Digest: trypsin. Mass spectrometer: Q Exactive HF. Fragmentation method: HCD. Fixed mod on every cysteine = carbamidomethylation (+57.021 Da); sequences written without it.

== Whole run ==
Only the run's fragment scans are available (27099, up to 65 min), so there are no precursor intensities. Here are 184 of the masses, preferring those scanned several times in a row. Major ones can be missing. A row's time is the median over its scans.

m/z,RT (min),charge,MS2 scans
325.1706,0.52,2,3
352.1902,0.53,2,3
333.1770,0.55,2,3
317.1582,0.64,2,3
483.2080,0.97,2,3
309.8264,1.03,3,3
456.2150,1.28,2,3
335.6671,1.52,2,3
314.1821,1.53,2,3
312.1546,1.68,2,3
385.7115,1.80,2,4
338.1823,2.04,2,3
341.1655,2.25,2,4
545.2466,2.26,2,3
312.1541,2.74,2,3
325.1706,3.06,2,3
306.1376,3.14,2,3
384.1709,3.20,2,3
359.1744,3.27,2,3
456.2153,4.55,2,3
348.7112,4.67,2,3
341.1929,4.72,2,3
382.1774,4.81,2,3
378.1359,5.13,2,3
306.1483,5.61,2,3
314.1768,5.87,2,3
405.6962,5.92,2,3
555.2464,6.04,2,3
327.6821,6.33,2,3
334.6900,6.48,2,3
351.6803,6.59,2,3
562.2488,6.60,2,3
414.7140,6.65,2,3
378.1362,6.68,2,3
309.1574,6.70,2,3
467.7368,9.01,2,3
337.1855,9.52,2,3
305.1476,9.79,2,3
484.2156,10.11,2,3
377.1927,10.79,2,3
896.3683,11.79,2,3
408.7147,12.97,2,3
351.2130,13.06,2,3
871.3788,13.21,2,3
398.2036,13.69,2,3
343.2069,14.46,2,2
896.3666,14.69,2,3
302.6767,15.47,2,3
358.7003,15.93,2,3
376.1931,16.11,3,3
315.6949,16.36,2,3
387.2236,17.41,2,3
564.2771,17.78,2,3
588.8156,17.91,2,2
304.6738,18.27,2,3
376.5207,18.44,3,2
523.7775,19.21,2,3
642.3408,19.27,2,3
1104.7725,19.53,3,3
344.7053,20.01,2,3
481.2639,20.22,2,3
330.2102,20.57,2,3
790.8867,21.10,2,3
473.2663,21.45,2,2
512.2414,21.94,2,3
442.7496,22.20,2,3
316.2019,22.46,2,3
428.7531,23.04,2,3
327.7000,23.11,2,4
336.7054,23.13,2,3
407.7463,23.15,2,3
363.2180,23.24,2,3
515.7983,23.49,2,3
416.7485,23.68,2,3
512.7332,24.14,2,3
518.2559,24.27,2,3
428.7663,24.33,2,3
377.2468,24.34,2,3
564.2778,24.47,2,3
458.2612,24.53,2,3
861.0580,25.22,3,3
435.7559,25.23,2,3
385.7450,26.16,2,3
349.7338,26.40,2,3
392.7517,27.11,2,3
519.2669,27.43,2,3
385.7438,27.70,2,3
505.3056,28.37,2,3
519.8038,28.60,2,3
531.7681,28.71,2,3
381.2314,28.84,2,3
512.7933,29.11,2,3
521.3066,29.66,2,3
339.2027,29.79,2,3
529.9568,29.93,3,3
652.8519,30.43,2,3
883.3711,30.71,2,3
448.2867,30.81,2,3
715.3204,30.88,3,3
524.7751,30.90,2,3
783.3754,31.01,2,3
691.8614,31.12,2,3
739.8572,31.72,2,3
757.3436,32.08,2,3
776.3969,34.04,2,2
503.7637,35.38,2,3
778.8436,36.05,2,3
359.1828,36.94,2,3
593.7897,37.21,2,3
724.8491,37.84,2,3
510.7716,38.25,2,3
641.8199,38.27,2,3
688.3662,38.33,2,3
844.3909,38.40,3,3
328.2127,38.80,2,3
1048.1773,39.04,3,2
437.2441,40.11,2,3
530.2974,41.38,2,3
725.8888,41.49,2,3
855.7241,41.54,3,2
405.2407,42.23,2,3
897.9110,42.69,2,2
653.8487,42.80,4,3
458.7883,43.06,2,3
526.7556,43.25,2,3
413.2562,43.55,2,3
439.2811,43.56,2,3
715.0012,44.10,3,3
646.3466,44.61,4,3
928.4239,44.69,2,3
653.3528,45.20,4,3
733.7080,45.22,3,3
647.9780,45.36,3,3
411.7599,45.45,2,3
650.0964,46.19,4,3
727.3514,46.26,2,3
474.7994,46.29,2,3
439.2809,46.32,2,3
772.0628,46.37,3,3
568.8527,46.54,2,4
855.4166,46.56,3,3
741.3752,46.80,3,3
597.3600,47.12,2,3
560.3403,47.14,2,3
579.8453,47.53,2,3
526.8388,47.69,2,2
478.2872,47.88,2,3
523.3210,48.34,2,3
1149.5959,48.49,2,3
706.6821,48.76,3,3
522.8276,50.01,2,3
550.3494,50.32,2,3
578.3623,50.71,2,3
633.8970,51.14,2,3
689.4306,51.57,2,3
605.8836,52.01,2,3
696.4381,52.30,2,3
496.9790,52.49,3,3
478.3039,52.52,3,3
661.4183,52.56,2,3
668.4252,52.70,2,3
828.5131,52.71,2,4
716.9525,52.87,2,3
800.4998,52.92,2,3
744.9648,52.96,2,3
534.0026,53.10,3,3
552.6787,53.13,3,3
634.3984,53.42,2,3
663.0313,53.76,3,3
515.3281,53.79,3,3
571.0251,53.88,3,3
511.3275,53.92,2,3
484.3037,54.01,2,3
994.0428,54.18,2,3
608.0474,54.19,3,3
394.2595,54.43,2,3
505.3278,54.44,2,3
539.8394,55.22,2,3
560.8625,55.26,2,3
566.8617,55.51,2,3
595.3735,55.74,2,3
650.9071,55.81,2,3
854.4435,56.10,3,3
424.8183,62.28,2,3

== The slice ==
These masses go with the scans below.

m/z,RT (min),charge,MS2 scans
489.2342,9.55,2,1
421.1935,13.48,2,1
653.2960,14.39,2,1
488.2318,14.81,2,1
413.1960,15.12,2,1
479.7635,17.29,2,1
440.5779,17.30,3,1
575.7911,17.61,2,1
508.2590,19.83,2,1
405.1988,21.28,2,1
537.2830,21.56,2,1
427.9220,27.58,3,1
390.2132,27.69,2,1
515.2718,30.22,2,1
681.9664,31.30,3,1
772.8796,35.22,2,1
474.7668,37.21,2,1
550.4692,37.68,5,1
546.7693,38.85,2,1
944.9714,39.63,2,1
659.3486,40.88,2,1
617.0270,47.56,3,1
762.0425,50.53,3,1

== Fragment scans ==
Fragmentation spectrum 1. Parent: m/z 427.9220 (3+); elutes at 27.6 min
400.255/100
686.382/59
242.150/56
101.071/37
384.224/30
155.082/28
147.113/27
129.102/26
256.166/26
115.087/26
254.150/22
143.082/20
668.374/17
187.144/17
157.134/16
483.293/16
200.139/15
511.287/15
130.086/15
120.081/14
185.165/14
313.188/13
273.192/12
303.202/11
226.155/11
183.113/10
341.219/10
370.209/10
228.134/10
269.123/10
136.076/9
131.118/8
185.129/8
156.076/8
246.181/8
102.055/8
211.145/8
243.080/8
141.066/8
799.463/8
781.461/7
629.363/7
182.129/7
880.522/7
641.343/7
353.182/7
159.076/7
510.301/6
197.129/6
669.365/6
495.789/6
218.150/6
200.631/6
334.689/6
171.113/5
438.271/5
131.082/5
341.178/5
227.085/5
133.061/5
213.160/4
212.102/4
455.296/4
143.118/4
Assignments:
m/z 147.113: y1 +K
m/z 246.181: y2 +V
m/z 303.202: y3 +G
m/z 400.255: y4 +P
m/z 200.631: y4^2+
m/z 629.363: y6 +TQ
m/z 686.382: y7 +G
m/z 799.463: y8 +I
m/z 143.082: b2 +AA
m/z 256.166: b3 +I
m/z 384.224: b4 +Q
m/z 483.293: b5 +V
m/z 129.102: y1-H2O
m/z 130.086: y1-NH3
m/z 511.287: y5-NH3
m/z 668.374: y7-H2O
m/z 334.689: y7-H2O^2+
m/z 781.461: y8-H2O
m/z 880.522: y9-H2O
m/z 115.087: a2
m/z 455.296: a5
m/z 131.082: internal GT-CO
m/z 141.066: internal GT-H2O
m/z 143.118: internal IG-CO
m/z 155.082: internal PG
m/z 157.134: internal AI-CO
m/z 159.076: internal GT
m/z 171.113: internal IG
m/z 185.129: internal AI
m/z 185.165: internal VI-CO
m/z 200.139: internal QV-CO
m/z 213.160: internal VI
m/z 228.134: internal QV
m/z 242.150: internal IQ
m/z 254.150: internal PGV
m/z 313.188: internal AIQ
m/z 341.219: internal IQV
m/z 101.071: Imm-Q
Peptide matches: {"AAIQVIGTQPGVK": "99%"}

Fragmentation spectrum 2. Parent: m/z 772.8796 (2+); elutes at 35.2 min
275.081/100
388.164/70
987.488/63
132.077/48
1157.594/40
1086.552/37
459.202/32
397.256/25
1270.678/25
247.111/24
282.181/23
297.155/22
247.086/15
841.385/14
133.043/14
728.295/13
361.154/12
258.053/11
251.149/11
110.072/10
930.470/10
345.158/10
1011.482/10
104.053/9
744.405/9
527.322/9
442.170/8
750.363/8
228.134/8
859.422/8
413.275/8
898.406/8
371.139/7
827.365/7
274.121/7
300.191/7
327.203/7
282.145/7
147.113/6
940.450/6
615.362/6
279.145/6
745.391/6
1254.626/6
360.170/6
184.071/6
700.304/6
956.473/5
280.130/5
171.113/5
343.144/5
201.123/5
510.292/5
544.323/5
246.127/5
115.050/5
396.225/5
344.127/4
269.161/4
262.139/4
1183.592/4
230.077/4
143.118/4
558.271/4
Assignments:
m/z 147.113: y1 +K
m/z 397.256: y3 +HI
m/z 544.323: y4 +F
m/z 615.362: y5 +A
m/z 744.405: y6 +E
m/z 859.422: y7 +D
m/z 930.470: y8 +A
m/z 987.488: y9 +G
m/z 1086.552: y10 +V
m/z 1157.594: y11 +A
m/z 1270.678: y12 +L
m/z 275.081: b2 +NC
m/z 388.164: b3 +L
m/z 459.202: b4 +A
m/z 558.271: b5 +V
m/z 258.053: b2-NH3
m/z 371.139: b3-NH3
m/z 442.170: b4-NH3
m/z 247.086: a2
m/z 360.170: a3
m/z 143.118: internal AV-CO
m/z 171.113: internal AV
m/z 228.134: internal AVG
m/z 246.127: internal CL-CO
m/z 251.149: internal HI
m/z 274.121: internal CL
m/z 345.158: internal CLA
m/z 110.072: Imm-H
m/z 133.043: Imm-C(cam)
Peptide matches: {"NCLAVGADEAFHIK": "99%"}

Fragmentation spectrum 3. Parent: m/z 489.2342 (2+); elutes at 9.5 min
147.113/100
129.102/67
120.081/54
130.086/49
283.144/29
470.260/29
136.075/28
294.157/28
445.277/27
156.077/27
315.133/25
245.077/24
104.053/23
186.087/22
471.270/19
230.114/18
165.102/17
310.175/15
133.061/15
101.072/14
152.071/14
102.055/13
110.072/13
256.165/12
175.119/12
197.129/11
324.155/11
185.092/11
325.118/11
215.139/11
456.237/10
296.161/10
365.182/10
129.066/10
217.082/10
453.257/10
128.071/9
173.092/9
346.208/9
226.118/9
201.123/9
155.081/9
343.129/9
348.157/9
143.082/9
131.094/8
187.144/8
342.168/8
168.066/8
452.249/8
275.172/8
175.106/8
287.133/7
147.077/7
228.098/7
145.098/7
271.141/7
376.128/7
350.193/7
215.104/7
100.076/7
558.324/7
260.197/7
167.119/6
Assignments: none made
Peptide matches: not identified

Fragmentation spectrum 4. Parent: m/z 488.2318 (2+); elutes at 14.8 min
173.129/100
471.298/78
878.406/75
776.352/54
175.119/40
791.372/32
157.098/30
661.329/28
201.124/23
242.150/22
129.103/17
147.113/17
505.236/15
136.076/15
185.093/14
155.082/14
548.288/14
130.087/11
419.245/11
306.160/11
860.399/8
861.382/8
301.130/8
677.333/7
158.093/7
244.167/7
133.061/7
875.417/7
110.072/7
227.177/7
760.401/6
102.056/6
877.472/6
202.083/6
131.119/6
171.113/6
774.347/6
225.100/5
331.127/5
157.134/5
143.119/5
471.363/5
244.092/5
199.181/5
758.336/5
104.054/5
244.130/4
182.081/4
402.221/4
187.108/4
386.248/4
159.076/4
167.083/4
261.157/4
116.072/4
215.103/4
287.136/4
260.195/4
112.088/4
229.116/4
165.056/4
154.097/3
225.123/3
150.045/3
Assignments:
m/z 175.119: y1 +R
m/z 306.160: y2 +M
m/z 419.245: y3 +I
m/z 548.288: y4 +E
m/z 677.333: y5 +E
m/z 791.372: y6 +N
m/z 878.406: y7 +S
m/z 185.093: b2 +PS
m/z 158.093: y1-NH3
m/z 402.221: y3-NH3
m/z 774.347: y6-NH3
m/z 860.399: y7-H2O
m/z 861.382: y7-NH3
m/z 167.083: b2-H2O
m/z 157.098: a2
m/z 331.127: internal SNE
m/z 102.056: Imm-E
m/z 104.054: Imm-M
m/z 112.088: Imm-R-NH3
Peptide matches: {"PSNEEIMR": "99%"}

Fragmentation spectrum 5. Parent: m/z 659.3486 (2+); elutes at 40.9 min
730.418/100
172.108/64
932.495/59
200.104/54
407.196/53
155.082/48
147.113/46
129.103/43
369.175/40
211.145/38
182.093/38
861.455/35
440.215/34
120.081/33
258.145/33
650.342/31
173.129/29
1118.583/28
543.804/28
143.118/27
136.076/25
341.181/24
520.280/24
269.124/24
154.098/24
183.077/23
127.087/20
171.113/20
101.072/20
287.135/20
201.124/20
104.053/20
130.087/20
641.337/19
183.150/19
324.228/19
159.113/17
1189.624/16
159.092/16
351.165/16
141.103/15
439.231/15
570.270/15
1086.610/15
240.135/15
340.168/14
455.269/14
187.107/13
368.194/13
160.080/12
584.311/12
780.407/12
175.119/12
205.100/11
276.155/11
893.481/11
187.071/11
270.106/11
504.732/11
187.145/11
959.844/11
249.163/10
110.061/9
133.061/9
Assignments:
m/z 147.113: y1 +K
m/z 276.155: y2 +E
m/z 407.196: y3 +M
m/z 520.280: y4 +I
m/z 730.418: y6 +PL
m/z 861.455: y7 +M
m/z 932.495: y8 +A
m/z 1118.583: y10 +SV
m/z 1189.624: y11 +A
m/z 200.104: b2 +QA
m/z 287.135: b3 +S
m/z 129.103: y1-H2O
m/z 130.087: y1-NH3
m/z 258.145: y2-H2O
m/z 182.093: b2-H2O
m/z 183.077: b2-NH3
m/z 269.124: b3-H2O
m/z 270.106: b3-NH3
m/z 368.194: b4-H2O
m/z 369.175: b4-NH3
m/z 439.231: b5-H2O
m/z 440.215: b5-NH3
m/z 570.270: b6-H2O
m/z 780.407: b8-H2O
m/z 101.072: a1
m/z 172.108: a2
m/z 650.342: p-H2O^2+
m/z 143.118: internal VA-CO
m/z 159.113: internal SV-CO
m/z 171.113: internal VA
m/z 183.150: internal PL-CO
m/z 187.107: internal SV
m/z 211.145: internal PL
m/z 324.228: internal PLI
m/z 455.269: internal MPLI
m/z 584.311: internal PLIME
m/z 104.053: Imm-M
Peptide matches: {"QASVAMPLIMEK": "99%"}

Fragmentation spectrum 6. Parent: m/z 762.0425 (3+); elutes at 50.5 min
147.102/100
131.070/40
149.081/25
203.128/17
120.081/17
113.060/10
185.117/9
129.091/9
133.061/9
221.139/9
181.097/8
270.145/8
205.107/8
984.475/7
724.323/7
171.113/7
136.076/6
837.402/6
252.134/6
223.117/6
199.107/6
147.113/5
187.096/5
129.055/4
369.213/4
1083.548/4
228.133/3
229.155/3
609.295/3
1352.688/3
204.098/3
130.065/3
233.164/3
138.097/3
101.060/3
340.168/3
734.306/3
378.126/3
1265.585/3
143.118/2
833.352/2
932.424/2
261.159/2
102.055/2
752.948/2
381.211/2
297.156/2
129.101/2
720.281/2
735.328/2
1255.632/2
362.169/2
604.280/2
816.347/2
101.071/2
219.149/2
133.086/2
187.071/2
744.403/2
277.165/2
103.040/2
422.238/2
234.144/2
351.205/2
Assignments:
m/z 147.113: y1 +K
m/z 234.144: y2 +S
m/z 381.211: y3 +F
m/z 609.295: y5 +NN
m/z 724.323: y6 +D
m/z 837.402: y7 +L
m/z 984.475: y8 +F
m/z 1083.548: y9 +V
m/z 1255.632: y11 +TA
m/z 1352.688: y12 +P
m/z 228.133: b2 +IN
m/z 734.306: b6
m/z 833.352: b7 +V
m/z 932.424: b8 +V
m/z 129.101: y1-H2O
m/z 816.347: b7-NH3
m/z 102.055: Imm-E
m/z 120.081: Imm-F
Peptide matches: {"INEDDFVVPTAVFLDNNFSK": "99%"}

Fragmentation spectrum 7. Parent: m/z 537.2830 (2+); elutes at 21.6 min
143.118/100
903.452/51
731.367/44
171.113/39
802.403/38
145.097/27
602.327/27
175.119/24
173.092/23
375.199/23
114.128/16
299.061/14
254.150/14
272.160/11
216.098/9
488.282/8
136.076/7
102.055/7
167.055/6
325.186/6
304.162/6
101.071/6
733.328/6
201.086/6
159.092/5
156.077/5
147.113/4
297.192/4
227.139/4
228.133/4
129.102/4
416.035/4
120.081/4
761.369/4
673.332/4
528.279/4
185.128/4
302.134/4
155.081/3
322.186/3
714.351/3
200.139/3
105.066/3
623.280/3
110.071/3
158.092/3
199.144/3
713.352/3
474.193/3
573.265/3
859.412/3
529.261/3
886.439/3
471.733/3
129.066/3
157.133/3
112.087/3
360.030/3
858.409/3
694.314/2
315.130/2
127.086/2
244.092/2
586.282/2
Assignments:
m/z 175.119: y1 +R
m/z 304.162: y2 +E
m/z 375.199: y3 +A
m/z 488.282: y4 +I
m/z 602.327: y5 +N
m/z 731.367: y6 +E
m/z 802.403: y7 +A
m/z 903.452: y8 +T
m/z 171.113: b2 +GI
m/z 272.160: b3 +T
m/z 586.282: b6 +AEN
m/z 158.092: y1-NH3
m/z 713.352: y6-H2O
m/z 254.150: b3-H2O
m/z 325.186: b4-H2O
m/z 143.118: a2
m/z 528.279: p-H2O^2+
m/z 145.097: internal TA-CO
m/z 155.081: internal TA-H2O
m/z 157.133: internal IA-CO
m/z 173.092: internal TA
m/z 185.128: internal IA
m/z 200.139: internal NI-CO
m/z 201.086: internal AE
m/z 216.098: internal EN-CO
m/z 228.133: internal NI
m/z 244.092: internal EN
m/z 302.134: internal TAE
m/z 315.130: internal AEN
m/z 102.055: Imm-E
m/z 112.087: Imm-R-NH3
Peptide matches: {"GITAENIAER": "99%"}

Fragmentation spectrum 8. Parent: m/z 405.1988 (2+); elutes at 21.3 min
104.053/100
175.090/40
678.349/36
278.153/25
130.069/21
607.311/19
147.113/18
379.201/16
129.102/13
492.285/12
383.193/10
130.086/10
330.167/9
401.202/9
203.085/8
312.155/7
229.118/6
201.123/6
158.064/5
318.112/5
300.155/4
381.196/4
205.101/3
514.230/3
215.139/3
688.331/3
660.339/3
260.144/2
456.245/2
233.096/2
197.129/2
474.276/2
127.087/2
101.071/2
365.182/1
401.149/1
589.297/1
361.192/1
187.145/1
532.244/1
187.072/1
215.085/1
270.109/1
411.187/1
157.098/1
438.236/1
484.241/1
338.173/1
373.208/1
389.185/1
Assignments:
m/z 147.113: y1 +K
m/z 278.153: y2 +M
m/z 379.201: y3 +T
m/z 492.285: y4 +L
m/z 607.311: y5 +D
m/z 678.349: y6 +A
m/z 203.085: b2 +MA
m/z 318.112: b3 +D
m/z 532.244: b5 +LT
m/z 129.102: y1-H2O
m/z 130.086: y1-NH3
m/z 260.144: y2-H2O
m/z 361.192: y3-H2O
m/z 474.276: y4-H2O
m/z 589.297: y5-H2O
m/z 660.339: y6-H2O
m/z 514.230: b5-H2O
m/z 175.090: a2
m/z 187.072: internal AD
m/z 187.145: internal LT-CO
m/z 197.129: internal LT-H2O
m/z 201.123: internal DL-CO
m/z 205.101: internal TM-CO
m/z 215.085: internal TM-H2O
m/z 215.139: internal LT
m/z 229.118: internal DL
m/z 233.096: internal TM
m/z 300.155: internal ADL
m/z 312.155: internal DLT-H2O
m/z 330.167: internal DLT
m/z 401.202: internal ADLT
m/z 104.053: Imm-M
Peptide matches: {"MADLTMK": "99%"}

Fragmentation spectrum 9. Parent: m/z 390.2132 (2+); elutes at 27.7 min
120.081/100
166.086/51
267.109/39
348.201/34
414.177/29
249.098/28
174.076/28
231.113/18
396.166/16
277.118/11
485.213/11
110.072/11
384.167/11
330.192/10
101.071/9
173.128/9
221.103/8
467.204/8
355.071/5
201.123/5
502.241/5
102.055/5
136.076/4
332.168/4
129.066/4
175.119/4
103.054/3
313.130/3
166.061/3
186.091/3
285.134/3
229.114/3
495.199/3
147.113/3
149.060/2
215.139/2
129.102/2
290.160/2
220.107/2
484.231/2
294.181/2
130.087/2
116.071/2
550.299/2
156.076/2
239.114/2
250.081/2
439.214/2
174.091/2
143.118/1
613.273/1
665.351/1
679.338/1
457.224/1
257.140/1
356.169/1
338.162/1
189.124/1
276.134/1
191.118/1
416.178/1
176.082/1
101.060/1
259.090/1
Assignments: none made
Peptide matches: none found

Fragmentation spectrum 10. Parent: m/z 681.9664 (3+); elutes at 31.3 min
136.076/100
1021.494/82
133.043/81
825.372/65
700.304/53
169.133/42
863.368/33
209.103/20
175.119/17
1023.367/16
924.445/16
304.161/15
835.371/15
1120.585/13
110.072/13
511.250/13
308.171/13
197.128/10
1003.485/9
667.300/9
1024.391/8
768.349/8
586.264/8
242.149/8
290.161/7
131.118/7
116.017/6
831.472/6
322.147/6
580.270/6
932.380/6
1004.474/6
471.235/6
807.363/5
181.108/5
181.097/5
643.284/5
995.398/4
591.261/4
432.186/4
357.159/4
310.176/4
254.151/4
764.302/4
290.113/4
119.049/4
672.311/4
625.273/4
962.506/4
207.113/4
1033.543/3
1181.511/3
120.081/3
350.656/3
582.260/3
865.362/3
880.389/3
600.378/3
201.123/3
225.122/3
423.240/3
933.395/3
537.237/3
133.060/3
Assignments:
m/z 175.119: y1 +R
m/z 304.161: y2 +E
m/z 580.270: y4 +FE
m/z 667.300: y5 +S
m/z 768.349: y6 +T
m/z 825.372: y7 +G
m/z 924.445: y8 +V
m/z 1021.494: y9 +P
m/z 511.250: y9^2+
m/z 1181.511: y10 +C
m/z 591.261: y10^2+
m/z 209.103: b2 +HA
m/z 308.171: b3 +V
m/z 471.235: b4 +Y
m/z 586.264: b5 +D
m/z 643.284: b6 +G
m/z 322.147: b6^2+
m/z 700.304: b7 +G
m/z 350.656: b7^2+
m/z 863.368: b8 +Y
m/z 432.186: b8^2+
m/z 807.363: y7-H2O
m/z 1003.485: y9-H2O
m/z 1004.474: y9-NH3
m/z 582.260: y10-H2O^2+
m/z 290.161: b3-H2O
m/z 625.273: b6-H2O
m/z 181.108: a2
m/z 672.311: a7
m/z 835.371: a8
m/z 169.133: internal PV-CO
m/z 197.128: internal PV
m/z 254.151: internal PVG
m/z 357.159: internal CPV
m/z 110.072: Imm-H
m/z 120.081: Imm-F
m/z 133.043: Imm-C(cam)
m/z 136.076: Imm-Y
Peptide matches: {"HAVYDGGYCPVGTSFEER": "99%"}

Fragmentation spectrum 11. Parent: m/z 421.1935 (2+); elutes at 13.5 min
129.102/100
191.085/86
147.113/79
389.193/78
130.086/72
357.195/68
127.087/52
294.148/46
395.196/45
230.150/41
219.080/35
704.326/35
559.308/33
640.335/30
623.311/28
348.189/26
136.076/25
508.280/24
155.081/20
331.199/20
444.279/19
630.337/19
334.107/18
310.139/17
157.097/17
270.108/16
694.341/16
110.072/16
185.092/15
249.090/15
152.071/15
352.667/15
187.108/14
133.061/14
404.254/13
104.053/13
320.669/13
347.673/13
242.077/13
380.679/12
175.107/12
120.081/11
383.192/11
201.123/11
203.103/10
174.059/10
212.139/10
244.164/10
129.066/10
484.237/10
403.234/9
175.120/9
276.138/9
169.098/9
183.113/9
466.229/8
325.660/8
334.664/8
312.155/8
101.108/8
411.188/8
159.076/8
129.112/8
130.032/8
Assignments:
m/z 147.113: y1 +K
m/z 294.148: y2 +M(+15.99)
m/z 395.196: y3 +T
m/z 508.280: y4 +L
m/z 623.311: y5 +D
m/z 312.155: y5^2+
m/z 694.341: y6 +A
m/z 347.673: y6^2+
m/z 219.080: b2 +M(+15.99)A
m/z 334.107: b3 +D
m/z 129.102: y1-H2O
m/z 130.086: y1-NH3
m/z 230.150: y2-CH4SO
m/z 276.138: y2-H2O
m/z 331.199: y3-CH4SO
m/z 444.279: y4-CH4SO
m/z 559.308: y5-CH4SO
m/z 155.081: b2-CH4SO
m/z 270.108: b3-CH4SO
m/z 383.192: b4-CH4SO
m/z 484.237: b5-CH4SO
m/z 191.085: a2
m/z 389.193: p-CH4SO^2+
m/z 101.108: Imm-K
m/z 104.053: Imm-M
Peptide matches: {"M(+15.99)ADLTM(+15.99)K": "99%"}

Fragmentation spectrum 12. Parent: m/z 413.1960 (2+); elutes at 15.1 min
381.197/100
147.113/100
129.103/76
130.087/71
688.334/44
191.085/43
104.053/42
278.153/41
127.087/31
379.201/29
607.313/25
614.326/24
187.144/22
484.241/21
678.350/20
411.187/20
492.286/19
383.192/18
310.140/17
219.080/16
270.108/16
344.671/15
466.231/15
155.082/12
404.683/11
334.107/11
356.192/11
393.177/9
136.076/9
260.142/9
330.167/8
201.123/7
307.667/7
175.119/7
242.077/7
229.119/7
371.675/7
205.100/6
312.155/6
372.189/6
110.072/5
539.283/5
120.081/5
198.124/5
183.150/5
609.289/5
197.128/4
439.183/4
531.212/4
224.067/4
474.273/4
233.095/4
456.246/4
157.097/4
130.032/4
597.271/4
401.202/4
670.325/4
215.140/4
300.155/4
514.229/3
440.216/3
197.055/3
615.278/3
Compared with scan 11, the neutral mass is about 15.99 Da lighter. Shared peaks include scan 11's b2, b3 and y1. Moved by the same mass: that scan's y2 to 278.153, y3 to 379.201, y4 to 492.286, y5 to 607.313, y6 to 678.350.
Assignments:
m/z 147.113: y1 +K
m/z 278.153: y2 +M
m/z 379.201: y3 +T
m/z 492.286: y4 +L
m/z 607.313: y5 +D
m/z 678.350: y6 +A
m/z 219.080: b2 +M(+15.99)A
m/z 334.107: b3 +D
m/z 129.103: y1-H2O
m/z 130.087: y1-NH3
m/z 260.142: y2-H2O
m/z 474.273: y4-H2O
m/z 155.082: b2-CH4SO
m/z 270.108: b3-CH4SO
m/z 383.192: b4-CH4SO
m/z 484.241: b5-CH4SO
m/z 615.278: b6-CH4SO
m/z 191.085: a2
m/z 381.197: p-CH4SO^2+
m/z 404.683: p-NH3^2+
m/z 187.144: internal LT-CO
m/z 197.128: internal LT-H2O
m/z 201.123: internal DL-CO
m/z 205.100: internal TM-CO
m/z 215.140: internal LT
m/z 229.119: internal DL
m/z 233.095: internal TM
m/z 300.155: internal ADL
m/z 312.155: internal DLT-H2O
m/z 330.167: internal DLT
m/z 401.202: internal ADLT
m/z 104.053: Imm-M
Peptide matches: {"M(+15.99)ADLTMK": "99%"}

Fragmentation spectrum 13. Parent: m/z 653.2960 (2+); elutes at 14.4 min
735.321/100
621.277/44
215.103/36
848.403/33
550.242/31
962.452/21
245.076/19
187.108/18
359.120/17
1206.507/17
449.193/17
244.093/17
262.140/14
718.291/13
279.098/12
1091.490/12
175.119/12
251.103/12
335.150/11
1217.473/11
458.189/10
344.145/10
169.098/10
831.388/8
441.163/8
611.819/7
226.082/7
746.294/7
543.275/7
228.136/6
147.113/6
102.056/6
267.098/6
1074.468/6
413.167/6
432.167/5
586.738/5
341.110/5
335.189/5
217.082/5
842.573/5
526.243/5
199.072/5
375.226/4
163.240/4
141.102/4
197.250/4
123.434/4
Assignments:
m/z 175.119: y1 +R
m/z 335.150: y2 +C
m/z 449.193: y3 +N
m/z 550.242: y4 +T
m/z 621.277: y5 +A
m/z 735.321: y6 +N
m/z 848.403: y7 +L
m/z 962.452: y8 +N
m/z 1091.490: y9 +E
m/z 1206.507: y10 +D
m/z 215.103: b2 +VD
m/z 344.145: b3 +E
m/z 458.189: b4 +N
m/z 432.167: y3-NH3
m/z 718.291: y6-NH3
m/z 831.388: y7-NH3
m/z 1074.468: y9-NH3
m/z 441.163: b4-NH3
m/z 187.108: a2
m/z 217.082: internal DE-CO
m/z 226.082: internal EN-H2O
m/z 228.136: internal NL
m/z 244.093: internal EN
m/z 245.076: internal DE
m/z 341.110: internal DEN-H2O
m/z 359.120: internal DEN
m/z 102.056: Imm-E
Peptide matches: {"VDENLNATNCR": "99%"}

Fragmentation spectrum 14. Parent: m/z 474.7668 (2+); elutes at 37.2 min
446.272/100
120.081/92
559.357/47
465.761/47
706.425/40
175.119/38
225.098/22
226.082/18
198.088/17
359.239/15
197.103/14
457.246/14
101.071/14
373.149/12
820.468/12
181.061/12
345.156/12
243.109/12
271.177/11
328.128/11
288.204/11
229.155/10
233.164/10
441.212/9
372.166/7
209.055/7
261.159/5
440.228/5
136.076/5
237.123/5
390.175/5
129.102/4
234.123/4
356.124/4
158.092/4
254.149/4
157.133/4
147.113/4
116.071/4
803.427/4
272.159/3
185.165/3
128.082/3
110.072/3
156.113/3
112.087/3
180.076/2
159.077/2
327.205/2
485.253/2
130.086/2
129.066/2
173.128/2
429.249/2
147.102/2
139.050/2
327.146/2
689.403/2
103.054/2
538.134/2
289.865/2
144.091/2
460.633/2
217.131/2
Assignments:
m/z 175.119: y1 +R
m/z 288.204: y2 +I
m/z 359.239: y3 +A
m/z 446.272: y4 +S
m/z 559.357: y5 +L
m/z 706.425: y6 +F
m/z 820.468: y7 +N
m/z 243.109: b2 +QN
m/z 390.175: b3 +F
m/z 158.092: y1-NH3
m/z 271.177: y2-NH3
m/z 429.249: y4-NH3
m/z 689.403: y6-NH3
m/z 225.098: b2-H2O
m/z 226.082: b2-NH3
m/z 372.166: b3-H2O
m/z 373.149: b3-NH3
m/z 485.253: b4-H2O
m/z 101.071: a1
m/z 465.761: p-H2O^2+
m/z 159.077: internal SA
m/z 233.164: internal FL-CO
m/z 254.149: internal LSA-H2O
m/z 261.159: internal FL
m/z 272.159: internal LSA
m/z 112.087: Imm-R-NH3
m/z 120.081: Imm-F
Peptide matches: {"QNFLSAIR": "99%"}

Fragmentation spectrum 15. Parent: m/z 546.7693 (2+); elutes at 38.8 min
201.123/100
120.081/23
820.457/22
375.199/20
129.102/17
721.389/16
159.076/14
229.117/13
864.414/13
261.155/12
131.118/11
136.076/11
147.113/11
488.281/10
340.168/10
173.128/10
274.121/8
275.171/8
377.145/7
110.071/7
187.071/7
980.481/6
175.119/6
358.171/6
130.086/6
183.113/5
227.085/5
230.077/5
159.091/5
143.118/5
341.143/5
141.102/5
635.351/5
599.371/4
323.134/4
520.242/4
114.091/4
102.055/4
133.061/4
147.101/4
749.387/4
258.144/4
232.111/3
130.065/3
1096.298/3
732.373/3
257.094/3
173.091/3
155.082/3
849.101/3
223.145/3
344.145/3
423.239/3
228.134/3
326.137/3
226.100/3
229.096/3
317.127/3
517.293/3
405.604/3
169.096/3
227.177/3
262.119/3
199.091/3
Assignments:
m/z 147.113: y1 +K
m/z 261.155: y2 +N
m/z 375.199: y3 +N
m/z 488.281: y4 +L
m/z 635.351: y5 +F
m/z 749.387: y6 +N
m/z 864.414: y7 +D
m/z 229.117: b2 +DL
m/z 344.145: b3 +D
m/z 129.102: y1-H2O
m/z 130.086: y1-NH3
m/z 358.171: y3-NH3
m/z 732.373: y6-NH3
m/z 326.137: b3-H2O
m/z 201.123: a2
m/z 228.134: internal LN
m/z 230.077: internal DN
m/z 262.119: internal NF
m/z 377.145: internal DNF
m/z 120.081: Imm-F
Peptide matches: {"DLDNFLNNK": "99%"}

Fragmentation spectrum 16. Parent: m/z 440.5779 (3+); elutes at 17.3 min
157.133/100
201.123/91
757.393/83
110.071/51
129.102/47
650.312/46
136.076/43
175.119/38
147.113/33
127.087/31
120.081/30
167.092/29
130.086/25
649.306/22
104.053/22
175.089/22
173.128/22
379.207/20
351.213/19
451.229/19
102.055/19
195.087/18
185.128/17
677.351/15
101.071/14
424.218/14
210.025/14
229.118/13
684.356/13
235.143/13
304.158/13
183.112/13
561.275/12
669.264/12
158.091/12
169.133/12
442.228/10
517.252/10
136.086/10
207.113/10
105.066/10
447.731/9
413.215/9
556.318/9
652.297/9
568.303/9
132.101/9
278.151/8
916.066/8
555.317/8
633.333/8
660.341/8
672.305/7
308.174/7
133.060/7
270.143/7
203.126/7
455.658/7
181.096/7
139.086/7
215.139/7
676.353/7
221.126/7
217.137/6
Assignments:
m/z 175.119: y1 +R
m/z 561.275: y6
m/z 660.341: y7 +V
m/z 757.393: y8 +P
m/z 379.207: y8^2+
m/z 447.731: y9^2+ +H
m/z 568.303: y12^2+ +ALG
m/z 185.128: b2 +AI
m/z 158.091: y1-NH3
m/z 157.133: a2
m/z 308.174: internal LGH
m/z 110.071: Imm-H
Peptide matches: {"AIALGHPVGASGNR": "85%"}

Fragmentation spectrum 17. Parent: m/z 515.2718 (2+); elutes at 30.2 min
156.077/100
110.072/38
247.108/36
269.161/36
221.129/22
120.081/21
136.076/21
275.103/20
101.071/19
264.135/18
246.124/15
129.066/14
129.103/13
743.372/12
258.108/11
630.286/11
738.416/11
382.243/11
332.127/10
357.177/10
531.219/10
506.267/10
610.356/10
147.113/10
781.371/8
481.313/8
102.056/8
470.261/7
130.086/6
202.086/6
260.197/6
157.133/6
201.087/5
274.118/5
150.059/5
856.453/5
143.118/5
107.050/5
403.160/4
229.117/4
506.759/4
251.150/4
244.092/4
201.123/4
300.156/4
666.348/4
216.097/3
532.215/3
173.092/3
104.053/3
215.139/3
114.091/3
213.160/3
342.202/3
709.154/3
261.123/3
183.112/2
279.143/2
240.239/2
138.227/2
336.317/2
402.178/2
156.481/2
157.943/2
Assignments:
m/z 156.077: y1 +H
m/z 269.161: y2 +L
m/z 382.243: y3 +I
m/z 481.313: y4 +V
m/z 610.356: y5 +E
m/z 738.416: y7 +GA
m/z 251.150: y2-H2O
m/z 274.118: b2-H2O
m/z 275.103: b2-NH3
m/z 332.127: b3-NH3
m/z 402.178: b4-H2O
m/z 403.160: b4-NH3
m/z 531.219: b5-H2O
m/z 630.286: b6-H2O
m/z 743.372: b7-H2O
m/z 856.453: b8-H2O
m/z 101.071: a1
m/z 264.135: a2
m/z 506.267: p-H2O^2+
m/z 506.759: p-NH3^2+
m/z 129.066: internal GA
m/z 173.092: internal AE-CO
m/z 201.087: internal AE
m/z 201.123: internal EV-CO
m/z 213.160: internal VI
m/z 229.117: internal EV
m/z 258.108: internal GAE
m/z 300.156: internal AEV
m/z 342.202: internal EVI
m/z 357.177: internal GAEV
m/z 102.056: Imm-E
m/z 110.072: Imm-H
m/z 136.076: Imm-Y
Peptide matches: {"QYGAEVILH": "99%"}

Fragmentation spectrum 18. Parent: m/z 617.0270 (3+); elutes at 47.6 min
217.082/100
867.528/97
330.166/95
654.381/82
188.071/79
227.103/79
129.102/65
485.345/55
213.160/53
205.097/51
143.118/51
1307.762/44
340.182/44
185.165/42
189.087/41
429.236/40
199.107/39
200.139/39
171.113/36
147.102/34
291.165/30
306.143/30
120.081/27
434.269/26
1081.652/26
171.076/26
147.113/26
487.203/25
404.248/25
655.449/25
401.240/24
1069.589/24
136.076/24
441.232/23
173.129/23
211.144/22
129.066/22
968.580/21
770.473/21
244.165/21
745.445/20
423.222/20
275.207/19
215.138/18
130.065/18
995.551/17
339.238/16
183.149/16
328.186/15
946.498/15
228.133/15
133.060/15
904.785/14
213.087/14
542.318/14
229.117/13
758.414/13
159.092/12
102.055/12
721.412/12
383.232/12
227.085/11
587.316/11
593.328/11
Assignments:
m/z 147.113: y1 +K
m/z 275.207: y2 +K
m/z 485.345: y4 +PL
m/z 655.449: y6 +GL
m/z 770.473: y7 +D
m/z 867.528: y8 +P
m/z 434.269: y8^2+
m/z 968.580: y9 +T
m/z 1081.652: y10 +L
m/z 1307.762: y12 +PE
m/z 654.381: y12^2+
m/z 217.082: b2 +TD
m/z 330.166: b3 +L
m/z 429.236: b4 +V
m/z 542.318: b5 +I
m/z 129.102: y1-H2O
m/z 189.087: a2
m/z 401.240: a4
m/z 328.186: internal DLV
m/z 339.238: internal PLK
m/z 441.232: internal PELT
m/z 593.328: internal PDGLPL
m/z 102.055: Imm-E
Peptide matches: {"TDLVIPELTPDGLPLKK": "99%"}

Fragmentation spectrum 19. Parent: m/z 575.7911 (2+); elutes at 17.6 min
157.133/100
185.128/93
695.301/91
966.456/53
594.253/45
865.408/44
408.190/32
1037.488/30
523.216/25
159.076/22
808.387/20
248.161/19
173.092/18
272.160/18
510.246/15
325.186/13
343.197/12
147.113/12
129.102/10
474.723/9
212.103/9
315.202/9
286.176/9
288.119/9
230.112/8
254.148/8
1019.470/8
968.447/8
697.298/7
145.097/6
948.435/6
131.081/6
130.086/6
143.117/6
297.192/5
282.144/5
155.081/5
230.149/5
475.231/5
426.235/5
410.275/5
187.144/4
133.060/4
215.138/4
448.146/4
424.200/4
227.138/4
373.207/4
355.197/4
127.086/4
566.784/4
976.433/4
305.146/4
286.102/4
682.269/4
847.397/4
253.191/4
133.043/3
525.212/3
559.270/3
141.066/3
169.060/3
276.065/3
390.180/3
Assignments:
m/z 147.113: y1 +K
m/z 248.161: y2 +T
m/z 408.190: y3 +C
m/z 523.216: y4 +D
m/z 594.253: y5 +A
m/z 695.301: y6 +T
m/z 808.387: y7 +L
m/z 865.408: y8 +G
m/z 966.456: y9 +T
m/z 1037.488: y10 +A
m/z 185.128: b2 +IA
m/z 286.176: b3 +T
m/z 343.197: b4 +G
m/z 129.102: y1-H2O
m/z 130.086: y1-NH3
m/z 230.149: y2-H2O
m/z 390.180: y3-H2O
m/z 847.397: y8-H2O
m/z 424.200: y8-H2O^2+
m/z 948.435: y9-H2O
m/z 474.723: y9-H2O^2+
m/z 510.246: y10-H2O^2+
m/z 325.186: b4-H2O
m/z 157.133: a2
m/z 315.202: a4
m/z 566.784: p-H2O^2+
m/z 131.081: internal TG-CO
m/z 141.066: internal TG-H2O
m/z 145.097: internal AT-CO
m/z 155.081: internal AT-H2O
m/z 159.076: internal TG
m/z 173.092: internal AT
m/z 187.144: internal LT-CO
m/z 212.103: internal ATG-H2O
m/z 215.138: internal LT
m/z 230.112: internal ATG
m/z 254.148: internal TGL-H2O
m/z 272.160: internal TGL
m/z 276.065: internal DC
m/z 288.119: internal TAD
m/z 373.207: internal TGLT
m/z 448.146: internal TADC
m/z 133.043: Imm-C(cam)
Peptide matches: {"IATGLTADCTK": "99%"}

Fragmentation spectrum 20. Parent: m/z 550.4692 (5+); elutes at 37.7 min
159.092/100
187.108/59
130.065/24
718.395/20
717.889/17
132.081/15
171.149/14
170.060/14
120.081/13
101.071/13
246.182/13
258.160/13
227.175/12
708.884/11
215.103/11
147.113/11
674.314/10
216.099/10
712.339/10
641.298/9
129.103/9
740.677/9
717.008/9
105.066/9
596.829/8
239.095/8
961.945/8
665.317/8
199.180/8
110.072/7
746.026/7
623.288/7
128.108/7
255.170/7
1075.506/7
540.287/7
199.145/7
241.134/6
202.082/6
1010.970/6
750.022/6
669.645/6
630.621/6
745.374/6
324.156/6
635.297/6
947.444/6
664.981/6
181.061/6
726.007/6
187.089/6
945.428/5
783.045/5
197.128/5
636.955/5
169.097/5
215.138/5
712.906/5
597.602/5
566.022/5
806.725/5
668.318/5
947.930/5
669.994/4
Assignments: none made
Peptide matches: unknown

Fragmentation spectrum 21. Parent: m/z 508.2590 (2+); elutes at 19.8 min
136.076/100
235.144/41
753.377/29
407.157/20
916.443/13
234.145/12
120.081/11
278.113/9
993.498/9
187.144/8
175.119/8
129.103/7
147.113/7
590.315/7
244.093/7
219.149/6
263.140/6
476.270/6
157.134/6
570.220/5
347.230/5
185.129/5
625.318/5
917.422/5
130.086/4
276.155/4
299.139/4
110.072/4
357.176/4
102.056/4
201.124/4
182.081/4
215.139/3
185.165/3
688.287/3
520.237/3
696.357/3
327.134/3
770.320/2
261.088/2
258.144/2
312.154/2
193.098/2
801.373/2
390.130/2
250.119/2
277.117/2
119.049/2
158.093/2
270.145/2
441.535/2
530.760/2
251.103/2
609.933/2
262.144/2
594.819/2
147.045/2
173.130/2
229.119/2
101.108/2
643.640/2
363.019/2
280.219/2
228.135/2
Assignments:
m/z 147.113: y1 +K
m/z 234.145: y2 +S
m/z 347.230: y3 +I
m/z 476.270: y4 +E
m/z 590.315: y5 +N
m/z 753.377: y6 +Y
m/z 916.443: y7 +Y
m/z 263.140: b2 +VY
m/z 129.103: y1-H2O
m/z 130.086: y1-NH3
m/z 235.144: a2
m/z 173.130: internal IS-CO
m/z 201.124: internal IS
m/z 244.093: internal NE
m/z 250.119: internal YN-CO
m/z 278.113: internal YN
m/z 299.139: internal YY-CO
m/z 327.134: internal YY
m/z 357.176: internal NEI
m/z 407.157: internal YNE
m/z 520.237: internal YNEI
m/z 570.220: internal YYNE
m/z 101.108: Imm-K
m/z 102.056: Imm-E
m/z 136.076: Imm-Y
Peptide matches: {"VYYNEISK": "99%"}

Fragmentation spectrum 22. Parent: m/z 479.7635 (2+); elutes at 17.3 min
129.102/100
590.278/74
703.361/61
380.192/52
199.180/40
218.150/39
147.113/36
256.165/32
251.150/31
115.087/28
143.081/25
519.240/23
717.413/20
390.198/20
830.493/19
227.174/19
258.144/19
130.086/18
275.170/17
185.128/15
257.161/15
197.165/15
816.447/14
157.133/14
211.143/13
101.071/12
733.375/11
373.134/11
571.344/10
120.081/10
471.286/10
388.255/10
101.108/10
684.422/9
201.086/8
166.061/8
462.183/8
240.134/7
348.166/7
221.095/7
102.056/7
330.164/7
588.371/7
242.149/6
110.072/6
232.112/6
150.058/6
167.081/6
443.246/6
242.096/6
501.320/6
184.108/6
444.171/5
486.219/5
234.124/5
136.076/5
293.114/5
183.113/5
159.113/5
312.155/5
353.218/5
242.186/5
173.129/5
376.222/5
Assignments:
m/z 147.113: y1 +K
m/z 218.150: y2 +A
m/z 390.198: y4 +GD
m/z 519.240: y5 +E
m/z 590.278: y6 +A
m/z 703.361: y7 +L
m/z 816.447: y8 +I
m/z 143.081: b2 +AA
m/z 256.165: b3 +I
m/z 129.102: y1-H2O
m/z 130.086: y1-NH3
m/z 115.087: a2
m/z 373.134: internal AEGD
m/z 101.108: Imm-K
m/z 102.056: Imm-E
Peptide matches: {"AAILAEGDAK": "99%"}
Probable second peptide in the scan: KLESIIQK, charge 2, m/z 479.80; its peaks: b2 242.186, y2 275.170, y3 388.255, b5 571.344, y5 588.371, y6 717.413, y7 830.493

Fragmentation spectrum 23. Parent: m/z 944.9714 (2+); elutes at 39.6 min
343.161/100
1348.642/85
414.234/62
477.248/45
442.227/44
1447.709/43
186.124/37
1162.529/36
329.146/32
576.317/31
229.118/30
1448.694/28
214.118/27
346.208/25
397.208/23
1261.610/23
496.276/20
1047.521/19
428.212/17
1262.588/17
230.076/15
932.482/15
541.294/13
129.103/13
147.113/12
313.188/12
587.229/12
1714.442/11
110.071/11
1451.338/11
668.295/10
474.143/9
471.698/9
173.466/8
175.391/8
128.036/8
Assignments:
m/z 147.113: y1 +K
m/z 346.208: y3 +AQ
m/z 477.248: y4 +M
m/z 576.317: y5 +V
m/z 932.482: y9
m/z 1047.521: y10 +D
m/z 1162.529: y11 +D
m/z 1261.610: y12 +V
m/z 1348.642: y13 +S
m/z 1447.709: y14 +V
m/z 229.118: b2 +LD
m/z 343.161: b3 +N
m/z 442.227: b4 +V
m/z 541.294: b5 +V
m/z 129.103: y1-H2O
m/z 414.234: a4
m/z 186.124: internal NV-CO
m/z 214.118: internal NV
m/z 230.076: internal DN
m/z 313.188: internal NVV
m/z 329.146: internal DNV
m/z 428.212: internal DNVV
Peptide matches: {"LDNVVSVDDGDAIVMAQK": "99%"}

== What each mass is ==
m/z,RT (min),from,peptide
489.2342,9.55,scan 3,unassigned
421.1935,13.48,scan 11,M(+15.99)ADLTM(+15.99)K
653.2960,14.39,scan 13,VDENLNATNCR
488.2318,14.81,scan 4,PSNEEIMR
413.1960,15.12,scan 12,M(+15.99)ADLTMK
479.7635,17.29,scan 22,AAILAEGDAK
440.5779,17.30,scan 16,AIALGHPVGASGNR
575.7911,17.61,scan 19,IATGLTADCTK
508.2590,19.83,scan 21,VYYNEISK
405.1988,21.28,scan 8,MADLTMK
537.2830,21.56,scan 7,GITAENIAER
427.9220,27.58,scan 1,AAIQVIGTQPGVK
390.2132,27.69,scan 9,unassigned
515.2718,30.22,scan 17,QYGAEVILH
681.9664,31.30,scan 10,HAVYDGGYCPVGTSFEER
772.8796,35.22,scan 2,NCLAVGADEAFHIK
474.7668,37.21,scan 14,QNFLSAIR
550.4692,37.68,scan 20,unassigned
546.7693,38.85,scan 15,DLDNFLNNK
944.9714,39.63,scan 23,LDNVVSVDDGDAIVMAQK
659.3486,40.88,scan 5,QASVAMPLIMEK
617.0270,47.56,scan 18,TDLVIPELTPDGLPLKK
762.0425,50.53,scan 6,INEDDFVVPTAVFLDNNFSK